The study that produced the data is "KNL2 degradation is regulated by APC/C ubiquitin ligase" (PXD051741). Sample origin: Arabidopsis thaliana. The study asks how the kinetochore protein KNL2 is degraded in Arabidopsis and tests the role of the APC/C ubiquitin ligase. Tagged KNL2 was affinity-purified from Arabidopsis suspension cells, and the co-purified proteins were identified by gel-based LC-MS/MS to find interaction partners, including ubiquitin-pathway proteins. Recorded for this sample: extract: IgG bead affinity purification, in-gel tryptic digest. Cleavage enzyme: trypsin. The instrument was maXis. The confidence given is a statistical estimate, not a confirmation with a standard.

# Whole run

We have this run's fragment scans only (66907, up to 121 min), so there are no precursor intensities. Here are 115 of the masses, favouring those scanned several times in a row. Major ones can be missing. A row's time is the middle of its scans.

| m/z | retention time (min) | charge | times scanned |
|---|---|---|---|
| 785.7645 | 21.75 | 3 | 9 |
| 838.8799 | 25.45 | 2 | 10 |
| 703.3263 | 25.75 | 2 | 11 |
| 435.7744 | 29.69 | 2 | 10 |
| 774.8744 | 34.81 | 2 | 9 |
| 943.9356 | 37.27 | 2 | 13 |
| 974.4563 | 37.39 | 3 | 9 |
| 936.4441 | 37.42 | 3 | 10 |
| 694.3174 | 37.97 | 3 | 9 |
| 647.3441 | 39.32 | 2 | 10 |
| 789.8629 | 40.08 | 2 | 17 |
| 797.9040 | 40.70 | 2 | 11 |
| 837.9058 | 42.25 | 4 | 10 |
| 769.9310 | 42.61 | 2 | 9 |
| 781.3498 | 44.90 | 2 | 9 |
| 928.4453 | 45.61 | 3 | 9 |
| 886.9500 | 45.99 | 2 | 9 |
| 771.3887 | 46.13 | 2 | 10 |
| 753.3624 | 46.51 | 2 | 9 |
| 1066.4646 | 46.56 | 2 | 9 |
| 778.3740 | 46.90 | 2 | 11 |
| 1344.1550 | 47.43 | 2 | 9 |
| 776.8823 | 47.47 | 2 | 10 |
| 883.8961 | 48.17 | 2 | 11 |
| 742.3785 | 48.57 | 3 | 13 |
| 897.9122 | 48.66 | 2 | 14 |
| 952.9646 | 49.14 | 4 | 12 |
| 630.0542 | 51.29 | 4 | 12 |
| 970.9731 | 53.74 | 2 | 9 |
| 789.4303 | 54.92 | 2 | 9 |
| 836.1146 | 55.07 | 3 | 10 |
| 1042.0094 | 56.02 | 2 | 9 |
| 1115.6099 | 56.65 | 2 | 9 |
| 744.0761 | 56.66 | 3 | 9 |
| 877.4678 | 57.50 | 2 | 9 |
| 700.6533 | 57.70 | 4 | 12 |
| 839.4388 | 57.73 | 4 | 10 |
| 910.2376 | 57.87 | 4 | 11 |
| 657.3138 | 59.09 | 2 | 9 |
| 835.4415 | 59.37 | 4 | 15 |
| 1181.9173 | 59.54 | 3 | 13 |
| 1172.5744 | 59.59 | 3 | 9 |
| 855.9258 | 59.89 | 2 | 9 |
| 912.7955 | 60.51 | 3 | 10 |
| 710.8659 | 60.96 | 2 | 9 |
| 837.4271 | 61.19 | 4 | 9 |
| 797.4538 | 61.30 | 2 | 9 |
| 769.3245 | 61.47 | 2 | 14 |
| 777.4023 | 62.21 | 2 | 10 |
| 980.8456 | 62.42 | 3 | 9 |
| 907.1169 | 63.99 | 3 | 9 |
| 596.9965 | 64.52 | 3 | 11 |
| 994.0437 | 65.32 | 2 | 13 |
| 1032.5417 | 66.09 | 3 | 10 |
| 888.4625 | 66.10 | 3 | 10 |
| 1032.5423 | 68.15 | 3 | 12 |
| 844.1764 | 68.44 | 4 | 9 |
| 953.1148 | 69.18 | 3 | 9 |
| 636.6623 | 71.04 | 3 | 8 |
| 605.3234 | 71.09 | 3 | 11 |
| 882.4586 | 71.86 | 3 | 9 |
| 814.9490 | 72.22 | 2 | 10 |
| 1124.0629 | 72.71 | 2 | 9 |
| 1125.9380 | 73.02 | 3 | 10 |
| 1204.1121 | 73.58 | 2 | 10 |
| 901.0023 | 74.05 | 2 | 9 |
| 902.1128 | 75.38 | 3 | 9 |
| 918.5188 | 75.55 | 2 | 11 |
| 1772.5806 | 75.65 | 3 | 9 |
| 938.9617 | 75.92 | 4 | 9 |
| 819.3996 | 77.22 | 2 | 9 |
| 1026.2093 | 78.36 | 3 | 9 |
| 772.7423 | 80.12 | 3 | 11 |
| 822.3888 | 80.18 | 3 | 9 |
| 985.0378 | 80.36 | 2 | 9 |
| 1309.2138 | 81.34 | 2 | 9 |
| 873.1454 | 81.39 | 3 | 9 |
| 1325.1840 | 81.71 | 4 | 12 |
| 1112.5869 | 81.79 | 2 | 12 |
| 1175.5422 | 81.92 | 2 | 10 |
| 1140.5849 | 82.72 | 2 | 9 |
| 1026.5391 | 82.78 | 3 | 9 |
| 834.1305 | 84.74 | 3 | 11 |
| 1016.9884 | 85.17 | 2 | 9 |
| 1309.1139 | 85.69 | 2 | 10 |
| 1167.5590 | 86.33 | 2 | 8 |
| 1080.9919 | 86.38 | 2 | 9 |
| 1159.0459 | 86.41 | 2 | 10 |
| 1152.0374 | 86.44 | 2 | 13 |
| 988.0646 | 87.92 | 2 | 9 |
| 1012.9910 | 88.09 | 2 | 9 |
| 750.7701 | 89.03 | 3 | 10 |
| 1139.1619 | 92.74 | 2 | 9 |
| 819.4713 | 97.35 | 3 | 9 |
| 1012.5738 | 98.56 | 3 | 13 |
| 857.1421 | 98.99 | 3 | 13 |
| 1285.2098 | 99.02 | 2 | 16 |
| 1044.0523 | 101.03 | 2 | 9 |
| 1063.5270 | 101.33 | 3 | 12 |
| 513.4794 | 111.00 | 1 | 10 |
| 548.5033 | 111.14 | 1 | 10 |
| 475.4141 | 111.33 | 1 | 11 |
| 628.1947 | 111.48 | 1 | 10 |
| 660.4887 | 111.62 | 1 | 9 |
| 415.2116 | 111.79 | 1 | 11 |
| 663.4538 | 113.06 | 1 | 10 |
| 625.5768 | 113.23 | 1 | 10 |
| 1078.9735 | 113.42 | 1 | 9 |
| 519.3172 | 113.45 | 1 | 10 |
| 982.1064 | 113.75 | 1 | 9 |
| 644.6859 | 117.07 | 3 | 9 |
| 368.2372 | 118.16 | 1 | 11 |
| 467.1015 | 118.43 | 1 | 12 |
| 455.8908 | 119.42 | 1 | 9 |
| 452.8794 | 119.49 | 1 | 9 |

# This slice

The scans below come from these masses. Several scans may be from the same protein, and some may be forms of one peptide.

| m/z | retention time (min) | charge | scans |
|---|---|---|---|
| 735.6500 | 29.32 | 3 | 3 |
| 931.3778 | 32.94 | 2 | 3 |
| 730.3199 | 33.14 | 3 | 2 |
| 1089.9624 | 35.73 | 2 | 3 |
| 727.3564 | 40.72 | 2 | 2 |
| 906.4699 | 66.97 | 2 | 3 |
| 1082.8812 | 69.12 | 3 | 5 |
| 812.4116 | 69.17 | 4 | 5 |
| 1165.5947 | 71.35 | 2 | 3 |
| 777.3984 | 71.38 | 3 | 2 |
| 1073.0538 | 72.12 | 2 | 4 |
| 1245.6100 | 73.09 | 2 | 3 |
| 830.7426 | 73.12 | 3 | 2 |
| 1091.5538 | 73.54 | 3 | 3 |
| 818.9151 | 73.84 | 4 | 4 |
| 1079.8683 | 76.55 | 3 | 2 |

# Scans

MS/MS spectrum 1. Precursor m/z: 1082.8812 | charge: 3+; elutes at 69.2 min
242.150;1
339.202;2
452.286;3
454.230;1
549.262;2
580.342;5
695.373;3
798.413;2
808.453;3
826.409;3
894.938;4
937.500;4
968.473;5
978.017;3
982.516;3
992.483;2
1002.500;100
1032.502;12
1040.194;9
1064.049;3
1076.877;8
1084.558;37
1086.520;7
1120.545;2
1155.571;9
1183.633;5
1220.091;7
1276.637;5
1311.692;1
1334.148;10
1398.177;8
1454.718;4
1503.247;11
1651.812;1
Peptide: AGLPLQDLEFVQFHPTGIYGAGC[Carbamidomethyl]LITEGSR
ID confidence: 99%
Fragment matches:
b3: 242.150
b4: 339.202
b5: 452.286
PLQD internal: 454.230
y5: 549.262
b6: 580.342
b7: 695.373
b14^2: 798.413
b8: 808.453
y16^2: 826.409
y17^2: 894.938
b9: 937.500
y18^2: 968.473
b18^2: 982.516
y9: 992.483
y27^3: 1002.500
y19^2: 1032.502
y28^3: 1040.194
b19^2: 1064.049
precursor-18^3: 1076.877
b10: 1084.558
y11: 1120.545
y21^2: 1155.571
b11: 1183.633
y22^2: 1220.091
y23^2: 1276.637
b12: 1311.692
y24^2: 1334.148
y25^2: 1398.177
y26^2: 1454.718
y27^2: 1503.247
y16: 1651.812

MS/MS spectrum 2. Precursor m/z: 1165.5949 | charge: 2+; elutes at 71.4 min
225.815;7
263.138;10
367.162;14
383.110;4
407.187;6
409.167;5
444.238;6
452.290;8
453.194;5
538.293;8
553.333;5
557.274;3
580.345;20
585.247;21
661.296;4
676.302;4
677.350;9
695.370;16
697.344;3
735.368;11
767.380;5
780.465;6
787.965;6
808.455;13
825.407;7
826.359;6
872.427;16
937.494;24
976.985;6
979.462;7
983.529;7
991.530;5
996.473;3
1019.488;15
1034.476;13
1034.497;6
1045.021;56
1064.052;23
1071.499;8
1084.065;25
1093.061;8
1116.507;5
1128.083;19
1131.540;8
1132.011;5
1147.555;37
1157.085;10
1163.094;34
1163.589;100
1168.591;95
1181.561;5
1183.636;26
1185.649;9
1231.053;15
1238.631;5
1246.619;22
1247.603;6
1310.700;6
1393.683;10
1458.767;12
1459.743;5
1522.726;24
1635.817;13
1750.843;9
Compared with scan 1, the neutral mass is about 916.45 Da lighter. Shared peaks include that scan's b5, b6, b7, b8, b9, b11 and b19^2. Shifted by that mass, divided by the ion's charge: that scan's y16 to 735.368 (y8 here), y21^2 to 697.344 (y13^2 here), y27^2 to 1045.021 (y19^2 here).
Peptide: AGLPLQDLEFVQFHPTGIYGAG
ID confidence: 99%
Fragment matches:
y4: 367.162
b5: 452.290
b6: 580.345
b7-18: 677.350
b7: 695.370
y13^2: 697.344
y8: 735.368
a8: 780.465
b8: 808.455
y9: 872.427
b9: 937.494
y10: 1019.488
y19^2: 1045.021
b19^2: 1064.052
b20-17^2: 1084.065
y20-17^2: 1093.061
b21^2: 1128.083
y11: 1147.555
precursor-17^2: 1157.085
b11: 1183.636
y12: 1246.619
y13: 1393.683
b13: 1458.767
y14: 1522.726
y15: 1635.817
y16: 1750.843

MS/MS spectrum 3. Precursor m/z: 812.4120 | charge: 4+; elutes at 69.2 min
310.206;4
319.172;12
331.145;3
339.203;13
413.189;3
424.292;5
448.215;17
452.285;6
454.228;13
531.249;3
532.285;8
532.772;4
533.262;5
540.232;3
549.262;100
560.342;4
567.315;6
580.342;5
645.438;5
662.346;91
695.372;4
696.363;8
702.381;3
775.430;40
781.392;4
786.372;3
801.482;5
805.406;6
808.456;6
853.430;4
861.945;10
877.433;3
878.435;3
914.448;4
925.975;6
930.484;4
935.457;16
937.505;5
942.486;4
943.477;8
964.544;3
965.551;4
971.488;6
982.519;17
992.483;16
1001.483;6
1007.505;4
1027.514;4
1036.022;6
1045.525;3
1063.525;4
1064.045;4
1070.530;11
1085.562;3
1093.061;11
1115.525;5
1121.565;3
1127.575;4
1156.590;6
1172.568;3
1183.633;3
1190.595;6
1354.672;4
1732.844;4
Same neutral mass as scan 1, in a different charge state and at about the same time. Shared peaks include that scan's b7, b8, b9, b11, b18^2, b19^2, y5 and y9.
Peptide: AGLPLQDLEFVQFHPTGIYGAGC[Carbamidomethyl]LITEGSR
ID confidence: 99%
Fragment matches:
y3: 319.172
GC[Carbamidomethyl]L internal: 331.145
b4: 339.203
a5: 424.292
y4: 448.215
b5: 452.285
PLQD internal: 454.228
y5-18: 531.249
y5: 549.262
PLQDL internal: 567.315
b6: 580.342
y6: 662.346
b7: 695.372
y7: 775.430
b8: 808.456
b17^2: 925.975
y8: 935.457
b9: 937.505
b18^2: 982.519
y9: 992.483
y10: 1063.525
b19^2: 1064.045
b22^2: 1156.590
b11: 1183.633

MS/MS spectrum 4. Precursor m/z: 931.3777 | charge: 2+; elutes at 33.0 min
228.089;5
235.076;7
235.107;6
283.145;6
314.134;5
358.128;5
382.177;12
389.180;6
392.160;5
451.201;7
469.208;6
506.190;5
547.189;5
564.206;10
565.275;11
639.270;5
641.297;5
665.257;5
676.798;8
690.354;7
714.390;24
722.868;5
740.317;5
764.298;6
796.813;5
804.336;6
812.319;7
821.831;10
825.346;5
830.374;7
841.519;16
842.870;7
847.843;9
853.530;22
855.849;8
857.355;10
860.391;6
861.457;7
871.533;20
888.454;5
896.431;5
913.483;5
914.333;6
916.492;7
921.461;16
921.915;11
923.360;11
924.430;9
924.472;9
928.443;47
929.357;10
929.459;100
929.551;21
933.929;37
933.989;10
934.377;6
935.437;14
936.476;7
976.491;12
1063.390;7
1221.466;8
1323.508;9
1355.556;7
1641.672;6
Peptide: AYFSATSAHTC[Carbamidomethyl]TGDGNAM
ID confidence: 99%
Fragment matches:
b2: 235.107
b3: 382.177
y4: 392.160
b4-18: 451.201
b4: 469.208
y6-17: 547.189
y6: 564.206
b6: 641.297
y7: 665.257
b15^2: 764.298
b16-18^2: 812.319
b17-18^2: 847.843
y10: 1063.390
y12: 1221.466
b13: 1355.556
b16: 1641.672

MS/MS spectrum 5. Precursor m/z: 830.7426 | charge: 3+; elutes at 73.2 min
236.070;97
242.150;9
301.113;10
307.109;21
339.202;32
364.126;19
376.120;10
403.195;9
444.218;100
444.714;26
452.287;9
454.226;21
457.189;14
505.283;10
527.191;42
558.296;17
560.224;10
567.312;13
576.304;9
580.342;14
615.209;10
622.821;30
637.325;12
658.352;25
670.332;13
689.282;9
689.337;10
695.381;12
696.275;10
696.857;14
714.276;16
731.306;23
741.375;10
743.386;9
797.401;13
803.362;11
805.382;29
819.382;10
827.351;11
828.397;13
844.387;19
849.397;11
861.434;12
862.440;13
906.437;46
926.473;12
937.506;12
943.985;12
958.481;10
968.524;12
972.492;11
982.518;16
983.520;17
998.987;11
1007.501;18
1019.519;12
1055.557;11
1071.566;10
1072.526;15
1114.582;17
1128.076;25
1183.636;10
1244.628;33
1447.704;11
Compared with scan 2, the neutral mass is about 160.03 Da heavier. Recurring here: scan 2's b5, b6, b7, b9, b11 and b21^2. Moved by the same mass: that scan's y4 to 527.191 (y5 here).
Peptide: AGLPLQDLEFVQFHPTGIYGAGC[Carbamidomethyl]
ID confidence: 99%
Fragment matches:
y2: 236.070
b3: 242.150
y3: 307.109
b4: 339.202
y4: 364.126
b5: 452.287
PLQD internal: 454.226
y5: 527.191
PLQDL internal: 567.312
b6: 580.342
b7: 695.381
b9: 937.506
b18^2: 982.518
b21^2: 1128.076
b11: 1183.636

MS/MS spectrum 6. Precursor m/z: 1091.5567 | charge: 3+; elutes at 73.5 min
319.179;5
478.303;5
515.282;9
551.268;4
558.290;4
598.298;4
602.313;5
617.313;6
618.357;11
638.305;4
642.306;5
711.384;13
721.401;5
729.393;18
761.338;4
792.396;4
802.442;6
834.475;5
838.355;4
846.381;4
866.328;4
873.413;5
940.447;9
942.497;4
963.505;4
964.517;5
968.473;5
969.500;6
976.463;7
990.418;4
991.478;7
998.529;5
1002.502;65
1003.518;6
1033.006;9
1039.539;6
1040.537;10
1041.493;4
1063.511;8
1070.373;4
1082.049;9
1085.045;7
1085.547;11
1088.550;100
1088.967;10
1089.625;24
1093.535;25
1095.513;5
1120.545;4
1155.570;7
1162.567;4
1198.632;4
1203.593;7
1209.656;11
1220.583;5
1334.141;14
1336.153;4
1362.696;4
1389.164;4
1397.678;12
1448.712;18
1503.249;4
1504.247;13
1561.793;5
Peptide: [Delta:H(2)C(2)]-AGLPLQDLEFVQFHPTGIYGAGC[Carbamidomethyl]LITEGSR
ID confidence: 35%
Fragment matches:
y3: 319.179
b5: 478.303
y12^2: 642.306
b7: 721.401
b8: 834.475
b9: 963.505
y18^2: 968.473
y27^3: 1002.502
y10: 1063.511
y20^2: 1082.049
precursor-18^3: 1085.547
y11: 1120.545
y21^2: 1155.570
b11: 1209.656
y24^2: 1334.141
b25^2: 1362.696
y25-18^2: 1389.164
y27^2: 1503.249

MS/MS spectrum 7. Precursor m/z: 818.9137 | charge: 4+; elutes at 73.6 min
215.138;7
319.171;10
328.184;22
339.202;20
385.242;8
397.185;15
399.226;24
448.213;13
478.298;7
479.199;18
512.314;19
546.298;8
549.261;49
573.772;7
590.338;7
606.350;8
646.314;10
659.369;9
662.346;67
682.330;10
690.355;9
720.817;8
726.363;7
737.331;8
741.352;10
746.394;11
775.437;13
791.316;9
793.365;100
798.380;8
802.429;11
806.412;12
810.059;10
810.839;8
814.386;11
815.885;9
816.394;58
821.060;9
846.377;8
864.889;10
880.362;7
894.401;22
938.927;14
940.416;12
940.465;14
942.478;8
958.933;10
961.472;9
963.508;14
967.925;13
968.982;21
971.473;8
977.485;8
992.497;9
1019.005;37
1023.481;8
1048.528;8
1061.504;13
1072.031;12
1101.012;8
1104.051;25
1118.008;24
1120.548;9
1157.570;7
Peptide: [Delta:H(2)C(2)]-AGLPLQDLEFVQFHPTGIYGAGC[Carbamidomethyl]LITEGSR
ID confidence: 35%
Fragment matches:
y3: 319.171
PLQ internal: 339.202
y4: 448.213
b5: 478.298
y5: 549.261
b6: 606.350
y6: 662.346
y7: 775.437
b14-18^2: 802.429
b9: 963.508
y9: 992.497
y19-18^2: 1023.481
y11: 1120.548

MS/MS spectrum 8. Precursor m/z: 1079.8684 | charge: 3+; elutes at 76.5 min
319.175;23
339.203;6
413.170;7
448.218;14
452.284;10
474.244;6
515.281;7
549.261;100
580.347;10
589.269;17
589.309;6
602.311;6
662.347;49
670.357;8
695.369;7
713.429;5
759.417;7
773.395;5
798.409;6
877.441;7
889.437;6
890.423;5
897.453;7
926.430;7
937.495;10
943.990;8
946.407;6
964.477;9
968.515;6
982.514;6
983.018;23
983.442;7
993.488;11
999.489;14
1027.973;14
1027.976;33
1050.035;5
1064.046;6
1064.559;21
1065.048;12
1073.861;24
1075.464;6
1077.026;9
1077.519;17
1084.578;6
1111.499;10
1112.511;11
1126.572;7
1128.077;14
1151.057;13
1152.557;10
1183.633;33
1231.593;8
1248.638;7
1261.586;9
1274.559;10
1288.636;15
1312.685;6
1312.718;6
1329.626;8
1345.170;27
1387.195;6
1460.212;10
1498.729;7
Against scan 3, this peptide measures about 9.04 Da lighter. Recurring here: that scan's b9, b11, b18^2, b19^2, y3, y4, y5 and y6. Shifted by that mass: that scan's y8 to 926.430, y9 to 983.442.
Peptide: AGLPLQDLEFVQFHPTGIYGAGC[Trioxidation]LITEGSR
ID confidence: 85%
Fragment matches:
y3: 319.175
b4: 339.203
y4: 448.218
b5: 452.284
y5: 549.261
b6: 580.347
y6: 662.347
b7: 695.369
b14^2: 798.409
y17^2: 890.423
b16^2: 897.453
y8: 926.430
b9: 937.495
b18^2: 982.514
y9: 983.442
y27^3: 999.489
y19^2: 1027.976
b19^2: 1064.046
precursor-18^3: 1073.861
y20^2: 1077.519
b10: 1084.578
y11: 1111.499
y11 iso1: 1112.511
b21^2: 1128.077
y21^2: 1151.057
b11: 1183.633
y12: 1274.559
b24^2: 1288.636
y24^2: 1329.626
b25^2: 1345.170
b26-17^2: 1387.195
b27^2: 1460.212
y27^2: 1498.729

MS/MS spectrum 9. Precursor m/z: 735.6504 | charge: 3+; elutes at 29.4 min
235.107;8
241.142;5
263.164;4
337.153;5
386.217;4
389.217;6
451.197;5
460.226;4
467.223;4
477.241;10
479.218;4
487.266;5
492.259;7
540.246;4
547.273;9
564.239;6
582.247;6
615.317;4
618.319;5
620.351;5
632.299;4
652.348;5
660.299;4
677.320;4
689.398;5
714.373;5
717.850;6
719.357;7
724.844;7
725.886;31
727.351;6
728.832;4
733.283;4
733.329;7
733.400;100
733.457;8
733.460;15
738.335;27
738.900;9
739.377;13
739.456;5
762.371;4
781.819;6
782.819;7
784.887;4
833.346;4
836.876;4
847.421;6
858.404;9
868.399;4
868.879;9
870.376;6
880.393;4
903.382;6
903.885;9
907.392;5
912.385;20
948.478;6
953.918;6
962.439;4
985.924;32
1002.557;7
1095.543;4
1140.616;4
Peptide: AYFSATSAHTC[Carbamidomethyl]TGDGN[Deamidated]AM[Oxidation]VAR
ID confidence: 80%
Fragment matches:
b2: 235.107
b4-18: 451.197
y4: 492.259
b5: 540.246
y15^2: 782.819
y16^2: 833.346
y17^2: 868.879
y18-18^2: 903.382
y18-17^2: 903.885
y9: 907.392
y18^2: 912.385
y19-64^2: 953.918
y19^2: 985.924

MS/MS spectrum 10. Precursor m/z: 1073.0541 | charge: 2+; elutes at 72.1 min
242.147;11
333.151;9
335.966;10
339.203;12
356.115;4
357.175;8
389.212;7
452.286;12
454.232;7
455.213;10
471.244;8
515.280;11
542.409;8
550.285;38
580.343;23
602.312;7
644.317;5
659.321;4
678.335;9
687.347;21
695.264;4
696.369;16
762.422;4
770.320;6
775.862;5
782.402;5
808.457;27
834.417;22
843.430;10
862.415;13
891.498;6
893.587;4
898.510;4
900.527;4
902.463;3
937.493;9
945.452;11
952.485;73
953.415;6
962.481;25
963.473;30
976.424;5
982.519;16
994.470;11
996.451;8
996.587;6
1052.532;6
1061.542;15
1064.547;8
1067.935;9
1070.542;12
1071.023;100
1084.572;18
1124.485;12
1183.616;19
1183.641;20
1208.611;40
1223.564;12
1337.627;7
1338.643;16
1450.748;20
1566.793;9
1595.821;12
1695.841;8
Compared with scan 2, the neutral mass is about 185.08 Da lighter. Recurring here: that scan's b5, b6, b8, b9 and b11. Moved by the same mass: scan 2's y8 to 550.285 (y5 here), y9 to 687.347 (y6 here), y10 to 834.417 (y7 here), y11 to 962.481 (y8 here), y12 to 1061.542 (y9 here).
Peptide: AGLPLQDLEFVQFHPTGIY
ID confidence: 99%
Fragment matches:
b3: 242.147
b4: 339.203
LQD internal: 357.175
b5: 452.286
PLQD internal: 454.232
y5: 550.285
b6: 580.343
b7-17: 678.335
y6: 687.347
b8: 808.457
y7: 834.417
b9: 937.493
y8-17: 945.452
y16^2: 952.485
y8: 962.481
b18^2: 982.519
y9: 1061.542
precursor-17^2: 1064.547
b10: 1084.572
b11: 1183.641
y10: 1208.611
y12: 1450.748
b14: 1595.821

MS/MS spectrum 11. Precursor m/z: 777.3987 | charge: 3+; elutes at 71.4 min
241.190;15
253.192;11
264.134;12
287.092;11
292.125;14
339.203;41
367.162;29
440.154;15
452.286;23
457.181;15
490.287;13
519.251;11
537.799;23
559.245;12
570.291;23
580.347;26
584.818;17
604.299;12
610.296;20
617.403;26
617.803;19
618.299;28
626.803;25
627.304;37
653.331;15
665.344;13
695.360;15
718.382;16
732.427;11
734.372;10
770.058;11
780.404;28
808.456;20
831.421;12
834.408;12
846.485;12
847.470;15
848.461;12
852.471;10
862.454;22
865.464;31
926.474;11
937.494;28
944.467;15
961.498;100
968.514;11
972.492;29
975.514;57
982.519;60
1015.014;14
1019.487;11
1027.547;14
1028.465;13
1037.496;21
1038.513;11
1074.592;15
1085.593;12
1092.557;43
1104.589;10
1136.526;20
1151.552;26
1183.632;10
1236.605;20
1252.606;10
Same neutral mass as scan 2, in a different charge state and at about the same time. The peaks in common include that scan's b5, b6, b7, b8, b9, b11, y4 and y10.
Peptide: AGLPLQDLEFVQFHPTGIYGAG
ID confidence: 90%
Fragment matches:
b4: 339.203
y4: 367.162
b5: 452.286
b6: 580.347
b7: 695.360
b8: 808.456
b9: 937.494
b18^2: 982.519
y10: 1019.487
b20^2: 1092.557
b11: 1183.632

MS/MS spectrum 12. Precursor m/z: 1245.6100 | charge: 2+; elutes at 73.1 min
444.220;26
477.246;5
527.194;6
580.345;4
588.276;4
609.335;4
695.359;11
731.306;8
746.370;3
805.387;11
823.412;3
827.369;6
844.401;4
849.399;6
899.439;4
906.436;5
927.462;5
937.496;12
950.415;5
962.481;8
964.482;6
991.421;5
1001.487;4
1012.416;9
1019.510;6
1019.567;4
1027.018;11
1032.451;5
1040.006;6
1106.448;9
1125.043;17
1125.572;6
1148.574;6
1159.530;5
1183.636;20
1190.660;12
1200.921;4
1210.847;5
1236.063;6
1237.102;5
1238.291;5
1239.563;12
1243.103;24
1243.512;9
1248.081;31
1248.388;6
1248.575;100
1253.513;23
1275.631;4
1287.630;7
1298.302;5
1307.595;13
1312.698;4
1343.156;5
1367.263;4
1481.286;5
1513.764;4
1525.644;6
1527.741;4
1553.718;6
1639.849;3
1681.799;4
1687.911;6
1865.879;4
Same neutral mass as scan 5, in a different charge state and at about the same time. Shared peaks include scan 5's b6, b9, b11 and y5.
Peptide: AGLPLQDLEFVQFHPTGIYGAGC[Carbamidomethyl]
ID confidence: 80%
Fragment matches:
y5: 527.194
b6: 580.345
b7: 695.359
b9: 937.496
y10: 1032.451
y20^2: 1125.043
b11: 1183.636
precursor-17^2: 1237.102
y12: 1307.595
y14: 1553.718

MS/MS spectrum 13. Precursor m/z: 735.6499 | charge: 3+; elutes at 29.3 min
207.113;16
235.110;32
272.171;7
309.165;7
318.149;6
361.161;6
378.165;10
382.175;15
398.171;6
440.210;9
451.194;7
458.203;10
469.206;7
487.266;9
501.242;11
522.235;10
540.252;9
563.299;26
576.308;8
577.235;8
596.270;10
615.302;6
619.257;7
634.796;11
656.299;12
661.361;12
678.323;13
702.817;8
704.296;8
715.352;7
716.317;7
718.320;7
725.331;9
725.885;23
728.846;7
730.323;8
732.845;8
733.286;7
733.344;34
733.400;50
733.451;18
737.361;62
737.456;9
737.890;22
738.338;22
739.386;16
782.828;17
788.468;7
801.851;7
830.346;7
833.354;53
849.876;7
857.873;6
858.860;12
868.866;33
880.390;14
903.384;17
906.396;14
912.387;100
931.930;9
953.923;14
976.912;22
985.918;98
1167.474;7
Compared with scan 4, the neutral mass is about 343.19 Da heavier. Shared peaks include that scan's b2, b3 and b4.
Peptide: AYFSATSAHTC[Carbamidomethyl]TGDGN[Deamidated]AM[Oxidation]VAR
ID confidence: 85%
Fragment matches:
a2: 207.113
b2: 235.110
AM[Oxidation]V internal: 318.149
b3: 382.175
YFS internal: 398.171
b4-18: 451.194
b4: 469.206
b5-18: 522.235
b5: 540.252
y5: 563.299
y6: 678.323
y7-17: 718.320
y15^2: 782.828
y16^2: 833.354
y17^2: 868.866
y18-64^2: 880.390
y18-18^2: 903.384
y18^2: 912.387
y19-64^2: 953.923
y19-18^2: 976.912
y19^2: 985.918

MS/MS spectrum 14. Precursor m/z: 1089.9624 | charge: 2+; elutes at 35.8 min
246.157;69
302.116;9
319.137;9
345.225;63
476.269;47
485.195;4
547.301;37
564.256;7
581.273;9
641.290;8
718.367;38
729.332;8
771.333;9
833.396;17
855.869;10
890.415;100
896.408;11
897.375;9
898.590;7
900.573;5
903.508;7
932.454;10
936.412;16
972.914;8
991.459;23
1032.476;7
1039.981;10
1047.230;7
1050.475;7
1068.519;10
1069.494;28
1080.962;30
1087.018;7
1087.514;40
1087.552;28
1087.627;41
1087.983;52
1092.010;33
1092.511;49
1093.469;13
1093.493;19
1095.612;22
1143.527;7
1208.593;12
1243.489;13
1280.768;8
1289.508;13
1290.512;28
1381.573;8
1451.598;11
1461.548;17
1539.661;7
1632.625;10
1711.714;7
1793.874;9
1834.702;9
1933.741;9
Peptide: AYFSATSAHTC[Trioxidation]TGDGNAMVAR
ID confidence: 85%
Fragment matches:
y2: 246.157
y3: 345.225
y4: 476.269
y5: 547.301
b6: 641.290
y7: 718.367
y8: 833.396
y17^2: 855.869
y9: 890.415
b9: 936.412
y19^2: 972.914
y10: 991.459
precursor-18^2: 1080.962
y12: 1243.489
b12: 1289.508
y14: 1451.598
b14: 1461.548
b16: 1632.625
b18: 1834.702
b19: 1933.741

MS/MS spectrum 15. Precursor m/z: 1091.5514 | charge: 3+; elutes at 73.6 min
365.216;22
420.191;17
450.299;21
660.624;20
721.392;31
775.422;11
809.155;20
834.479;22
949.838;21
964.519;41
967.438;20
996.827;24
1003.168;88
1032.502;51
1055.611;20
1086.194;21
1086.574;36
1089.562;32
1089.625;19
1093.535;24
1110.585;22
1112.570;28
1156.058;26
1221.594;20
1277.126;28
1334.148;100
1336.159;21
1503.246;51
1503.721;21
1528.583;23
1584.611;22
Peptide: [Delta:H(2)C(2)]-AGLPLQDLEFVQFHPTGIYGAGC[Carbamidomethyl]LITEGSR
ID confidence: 40%
Fragment matches:
b4: 365.216
b7: 721.392
y7: 775.422
b8: 834.479
y19^2: 1032.502
b10: 1110.585
y24^2: 1334.148
y27^2: 1503.246

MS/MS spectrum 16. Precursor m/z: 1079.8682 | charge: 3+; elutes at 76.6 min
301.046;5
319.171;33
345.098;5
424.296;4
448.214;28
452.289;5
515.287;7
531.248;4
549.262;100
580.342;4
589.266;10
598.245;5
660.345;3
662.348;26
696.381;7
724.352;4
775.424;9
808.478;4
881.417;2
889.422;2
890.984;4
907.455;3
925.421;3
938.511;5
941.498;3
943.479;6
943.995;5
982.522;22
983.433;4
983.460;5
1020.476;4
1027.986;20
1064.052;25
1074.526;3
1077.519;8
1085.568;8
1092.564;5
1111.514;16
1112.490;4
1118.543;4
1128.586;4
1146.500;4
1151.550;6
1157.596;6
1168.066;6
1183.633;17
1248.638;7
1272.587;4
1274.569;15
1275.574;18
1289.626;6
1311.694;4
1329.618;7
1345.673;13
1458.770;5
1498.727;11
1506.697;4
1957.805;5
The same precursor as scan 8 and at about the same time. The peaks in common include that scan's y6, y9, y11, y12, y19^2, y20^2, y24^2 and y27^2.
Peptide: AGLPLQDLEFVQFHPTGIYGAGC[Trioxidation]LITEGSR
ID confidence: 85%
Fragment matches:
y3: 319.171
y4: 448.214
b5: 452.289
y5-18: 531.248
y5: 549.262
b6: 580.342
y6: 662.348
y7: 775.424
y17-18^2: 881.417
b18^2: 982.522
y9: 983.433
y19^2: 1027.986
b19^2: 1064.052
y20^2: 1077.519
b20^2: 1092.564
y11: 1111.514
b11: 1183.633
y12: 1274.569
y12 iso1: 1275.574
b12: 1311.694
y24^2: 1329.618
b13: 1458.770
y27^2: 1498.727

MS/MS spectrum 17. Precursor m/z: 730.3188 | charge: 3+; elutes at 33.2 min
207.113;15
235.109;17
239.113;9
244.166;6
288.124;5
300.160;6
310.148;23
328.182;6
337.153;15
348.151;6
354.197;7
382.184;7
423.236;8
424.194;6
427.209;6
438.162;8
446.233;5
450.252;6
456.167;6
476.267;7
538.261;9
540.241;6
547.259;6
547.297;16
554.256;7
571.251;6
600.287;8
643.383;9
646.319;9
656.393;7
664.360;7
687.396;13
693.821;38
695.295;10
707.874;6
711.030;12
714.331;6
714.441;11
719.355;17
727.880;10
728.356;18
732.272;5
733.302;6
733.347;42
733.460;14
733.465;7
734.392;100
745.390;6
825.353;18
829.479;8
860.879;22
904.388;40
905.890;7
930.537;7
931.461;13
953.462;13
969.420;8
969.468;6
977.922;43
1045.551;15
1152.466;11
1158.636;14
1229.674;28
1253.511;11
Compared with scan 13, the neutral mass is about 15.99 Da lighter. The peaks in common include that scan's b2 and b5. Moved by the same mass, divided by the ion's charge: scan 13's y5 to 547.297, y16^2 to 825.353, y17^2 to 860.879, y18^2 to 904.388, y19^2 to 977.922.
Peptide: AYFSATSAHTC[Carbamidomethyl]TGDGN[Deamidated]AMVAR
ID confidence: 90%
Fragment matches:
a2: 207.113
b2: 235.109
AHT internal: 310.148
y4: 476.267
b5: 540.241
y5: 547.297
y7: 719.355
y16^2: 825.353
y17^2: 860.879
y18^2: 904.388
y19-17^2: 969.420
y19^2: 977.922
y11: 1152.466
y12: 1253.511

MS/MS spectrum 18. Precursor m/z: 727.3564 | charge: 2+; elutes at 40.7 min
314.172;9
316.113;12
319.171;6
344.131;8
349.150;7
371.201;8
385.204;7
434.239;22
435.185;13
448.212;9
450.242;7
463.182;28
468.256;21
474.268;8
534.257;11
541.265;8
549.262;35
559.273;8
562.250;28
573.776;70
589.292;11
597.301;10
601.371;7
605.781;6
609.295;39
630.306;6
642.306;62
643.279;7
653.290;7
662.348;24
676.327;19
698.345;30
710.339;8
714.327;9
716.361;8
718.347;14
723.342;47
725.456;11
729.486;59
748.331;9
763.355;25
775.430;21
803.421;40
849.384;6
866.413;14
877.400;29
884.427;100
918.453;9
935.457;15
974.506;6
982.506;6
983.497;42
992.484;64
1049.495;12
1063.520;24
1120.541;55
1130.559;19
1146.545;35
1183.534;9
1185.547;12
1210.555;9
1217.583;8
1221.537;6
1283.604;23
Against scan 3, this peptide measures about 1792.92 Da lighter. Recurring here: scan 3's y3, y4, y5, y6, y7, y8, y9 and y10.
Peptide: GIYGAGC[Carbamidomethyl]LITEGSR
ID confidence: 99%
Fragment matches:
y3: 319.171
YGAG internal: 349.150
y4: 448.212
y5: 549.262
y12^2: 642.306
y6: 662.348
precursor-18^2: 718.347
y7: 775.430
y8: 935.457
y9: 992.484
y10: 1063.520
y11: 1120.541
y12: 1283.604

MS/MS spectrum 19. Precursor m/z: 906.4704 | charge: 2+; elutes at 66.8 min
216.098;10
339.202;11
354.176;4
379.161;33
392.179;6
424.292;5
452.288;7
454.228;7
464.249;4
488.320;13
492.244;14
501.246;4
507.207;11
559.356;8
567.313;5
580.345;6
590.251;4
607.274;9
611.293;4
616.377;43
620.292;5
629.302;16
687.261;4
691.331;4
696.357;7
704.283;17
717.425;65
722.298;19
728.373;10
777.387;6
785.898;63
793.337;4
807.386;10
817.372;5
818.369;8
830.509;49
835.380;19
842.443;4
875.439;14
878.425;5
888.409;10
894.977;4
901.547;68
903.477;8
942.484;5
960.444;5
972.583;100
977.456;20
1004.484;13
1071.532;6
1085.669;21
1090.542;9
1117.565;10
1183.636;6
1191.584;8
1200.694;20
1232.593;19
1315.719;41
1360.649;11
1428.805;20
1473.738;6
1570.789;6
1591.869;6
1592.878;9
Relative to scan 10, the neutral mass is about 333.17 Da lighter. Recurring here: that scan's b4, b5, b6 and b11. Moved by the same mass: that scan's y6 to 354.176 (y3 here), y7 to 501.246 (y4 here), y8 to 629.302 (y5 here), y9 to 728.373 (y6 here), y10 to 875.439 (y7 here).
Peptide: AGLPLQDLEFVQFHPT
ID confidence: 99%
Fragment matches:
b4: 339.202
y3: 354.176
a5: 424.292
b5: 452.288
PLQD internal: 454.228
y4: 501.246
PLQDL internal: 567.313
b6: 580.345
y5-18: 611.293
y5: 629.302
PLQDLE internal: 696.357
y6: 728.373
y13-17^2: 777.387
y13^2: 785.898
y14^2: 842.443
y7: 875.439
y8: 1004.484
y9: 1117.565
b11: 1183.636
y10: 1232.593
y11: 1360.649
y12: 1473.738
y13: 1570.789

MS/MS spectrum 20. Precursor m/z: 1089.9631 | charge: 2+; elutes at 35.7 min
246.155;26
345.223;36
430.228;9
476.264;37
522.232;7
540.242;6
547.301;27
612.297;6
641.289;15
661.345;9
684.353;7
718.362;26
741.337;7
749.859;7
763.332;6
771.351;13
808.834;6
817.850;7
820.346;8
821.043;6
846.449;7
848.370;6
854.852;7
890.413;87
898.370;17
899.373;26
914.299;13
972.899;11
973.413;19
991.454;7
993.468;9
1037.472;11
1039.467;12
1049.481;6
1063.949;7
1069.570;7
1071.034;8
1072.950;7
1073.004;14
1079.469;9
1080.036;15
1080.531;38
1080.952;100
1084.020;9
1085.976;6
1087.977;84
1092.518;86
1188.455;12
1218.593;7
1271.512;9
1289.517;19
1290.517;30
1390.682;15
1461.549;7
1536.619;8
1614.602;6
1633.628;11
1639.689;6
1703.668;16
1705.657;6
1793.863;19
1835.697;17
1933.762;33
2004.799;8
Same precursor as scan 14 and at about the same time. Recurring here: that scan's y2, y3, y4, y5, y7, y9, y10 and y19^2.
Peptide: AYFSATSAHTC[Trioxidation]TGDGNAMVAR
ID confidence: 90%
Fragment matches:
y2: 246.155
y3: 345.223
y4: 476.264
b5-18: 522.232
b5: 540.242
y5: 547.301
b6: 641.289
y6: 661.345
y7: 718.362
y16^2: 820.346
y9: 890.413
y18^2: 899.373
y19^2: 972.899
y10: 991.454
b10: 1037.472
precursor-18^2: 1080.952
b11: 1188.455
b12-18: 1271.512
b12: 1289.517
b12 iso1: 1290.517
b14: 1461.549
b16-18: 1614.602
y16: 1639.689
b17: 1703.668
b19: 1933.762
b20: 2004.799

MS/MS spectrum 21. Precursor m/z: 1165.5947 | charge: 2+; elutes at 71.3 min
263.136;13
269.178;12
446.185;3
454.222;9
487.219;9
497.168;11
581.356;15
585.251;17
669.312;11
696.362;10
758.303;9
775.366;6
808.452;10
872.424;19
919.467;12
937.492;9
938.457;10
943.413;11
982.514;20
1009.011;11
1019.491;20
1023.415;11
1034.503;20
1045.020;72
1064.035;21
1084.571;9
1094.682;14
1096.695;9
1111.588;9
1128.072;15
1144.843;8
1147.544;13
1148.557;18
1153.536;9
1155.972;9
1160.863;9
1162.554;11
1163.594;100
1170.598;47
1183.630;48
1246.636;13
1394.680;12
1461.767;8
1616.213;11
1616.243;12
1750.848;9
Same precursor as scan 2 and at about the same time. Recurring here: that scan's b11, b19^2, b21^2, y9, y10, y11, y16 and y19^2.
Peptide: AGLPLQDLEFVQFHPTGIYGAG
ID confidence: 99%
Fragment matches:
b8: 808.452
y9: 872.424
b9: 937.492
b18^2: 982.514
y10: 1019.491
y19^2: 1045.020
b19^2: 1064.035
b10: 1084.571
b21^2: 1128.072
y11: 1147.544
b11: 1183.630
y16: 1750.848

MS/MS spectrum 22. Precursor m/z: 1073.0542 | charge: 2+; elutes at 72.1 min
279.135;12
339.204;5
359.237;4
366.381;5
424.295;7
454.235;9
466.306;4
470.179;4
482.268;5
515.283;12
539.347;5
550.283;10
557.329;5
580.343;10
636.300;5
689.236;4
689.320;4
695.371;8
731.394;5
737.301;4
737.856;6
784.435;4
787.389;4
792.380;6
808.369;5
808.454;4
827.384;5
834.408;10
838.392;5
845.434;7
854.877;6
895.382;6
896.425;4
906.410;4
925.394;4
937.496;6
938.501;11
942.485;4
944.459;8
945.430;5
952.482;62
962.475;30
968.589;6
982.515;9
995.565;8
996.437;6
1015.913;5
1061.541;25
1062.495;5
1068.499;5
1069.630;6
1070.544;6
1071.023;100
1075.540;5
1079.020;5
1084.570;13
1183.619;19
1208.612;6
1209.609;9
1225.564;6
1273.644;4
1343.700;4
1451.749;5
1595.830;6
Same precursor as scan 10 and at about the same time. Recurring here: that scan's b14, b18^2, y5, y7, y8, y9, y10 and y16^2.
Peptide: AGLPLQDLEFVQFHPTGIY
ID confidence: 99%
Fragment matches:
b4: 339.204
y5: 550.283
b6: 580.343
b7: 695.371
b8: 808.454
y7: 834.408
b9: 937.496
y8-18: 944.459
y8-17: 945.430
y16^2: 952.482
y8: 962.475
b18^2: 982.515
y9: 1061.541
b10: 1084.570
b11: 1183.619
y10: 1208.612
y10 iso1: 1209.609
b14: 1595.830

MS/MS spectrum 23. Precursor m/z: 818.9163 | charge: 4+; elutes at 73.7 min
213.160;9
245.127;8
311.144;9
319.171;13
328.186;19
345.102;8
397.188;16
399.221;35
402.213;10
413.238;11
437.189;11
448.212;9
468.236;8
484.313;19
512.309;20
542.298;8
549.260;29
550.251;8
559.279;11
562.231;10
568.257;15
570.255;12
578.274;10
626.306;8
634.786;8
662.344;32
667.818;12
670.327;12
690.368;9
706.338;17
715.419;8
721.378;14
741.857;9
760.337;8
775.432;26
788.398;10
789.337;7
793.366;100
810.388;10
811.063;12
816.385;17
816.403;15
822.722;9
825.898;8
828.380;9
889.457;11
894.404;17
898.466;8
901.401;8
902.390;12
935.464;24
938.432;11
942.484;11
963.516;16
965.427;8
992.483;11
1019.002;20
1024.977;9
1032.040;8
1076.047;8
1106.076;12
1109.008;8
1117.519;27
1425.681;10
Peptide: [Delta:H(2)C(2)]-AGLPLQDLEFVQFHPTGIYGAGC[Carbamidomethyl]LITEGSR
ID confidence: 35%
Fragment matches:
y2-17: 245.127
y3: 319.171
y4: 448.212
y8^2: 468.236
y5: 549.260
y6: 662.344
b7: 721.378
y7: 775.432
y8: 935.464
b9: 963.516
y9: 992.483

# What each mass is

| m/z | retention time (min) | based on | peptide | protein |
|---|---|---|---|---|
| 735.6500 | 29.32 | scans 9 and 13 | AYFSATSAHTC[Carbamidomethyl]TGDGN[Deamidated]AM[Oxidation]VAR | SDH1-1 (or a close relative) |
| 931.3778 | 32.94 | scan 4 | AYFSATSAHTC[Carbamidomethyl]TGDGNAM | SDH1-1 (or a close relative) |
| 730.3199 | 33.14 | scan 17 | AYFSATSAHTC[Carbamidomethyl]TGDGN[Deamidated]AMVAR | SDH1-1 (or a close relative) |
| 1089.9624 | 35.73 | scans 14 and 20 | AYFSATSAHTC[Trioxidation]TGDGNAMVAR | SDH1-1 (or a close relative) |
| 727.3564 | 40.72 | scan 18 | GIYGAGC[Carbamidomethyl]LITEGSR | SDH1-1 |
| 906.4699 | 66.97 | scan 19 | AGLPLQDLEFVQFHPT | SDH1-1 (or a close relative) |
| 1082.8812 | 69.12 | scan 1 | AGLPLQDLEFVQFHPTGIYGAGC[Carbamidomethyl]LITEGSR | SDH1-1 |
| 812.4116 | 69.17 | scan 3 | AGLPLQDLEFVQFHPTGIYGAGC[Carbamidomethyl]LITEGSR | SDH1-1 |
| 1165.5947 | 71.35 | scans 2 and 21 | AGLPLQDLEFVQFHPTGIYGAG | SDH1-1 (or a close relative) |
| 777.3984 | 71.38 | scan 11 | AGLPLQDLEFVQFHPTGIYGAG | SDH1-1 (or a close relative) |
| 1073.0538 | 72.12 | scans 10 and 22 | AGLPLQDLEFVQFHPTGIY | SDH1-1 (or a close relative) |
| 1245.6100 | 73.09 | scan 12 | AGLPLQDLEFVQFHPTGIYGAGC[Carbamidomethyl] (uncertain) | SDH1-1 (or a close relative), if the peptide is right |
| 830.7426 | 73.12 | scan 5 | AGLPLQDLEFVQFHPTGIYGAGC[Carbamidomethyl] | SDH1-1 (or a close relative) |
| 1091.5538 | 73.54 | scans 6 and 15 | [Delta:H(2)C(2)]-AGLPLQDLEFVQFHPTGIYGAGC[Carbamidomethyl]LITEGSR (only a guess) | SDH1-1, if the peptide is right |
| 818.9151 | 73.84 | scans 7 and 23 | [Delta:H(2)C(2)]-AGLPLQDLEFVQFHPTGIYGAGC[Carbamidomethyl]LITEGSR (only a guess) | SDH1-1, if the peptide is right |
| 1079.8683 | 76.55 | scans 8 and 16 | AGLPLQDLEFVQFHPTGIYGAGC[Trioxidation]LITEGSR | SDH1-1 |

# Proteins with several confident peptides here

- Scans 1, 2, 3, 4, 5, 8, 10, 11, 13, 14, 16, 17, 18, 19, 20, 21 and 22: 8 peptides of Succinate dehydrogenase [ubiquinone] flavoprotein subunit 1, mitochondrial (SDH1-1, O82663). These scans cover residues 251-301 of its 634 residues. 6 of the peptides could also come from a close relative. Scans 6, 7, 9, 12, 15 and 23 may belong here too.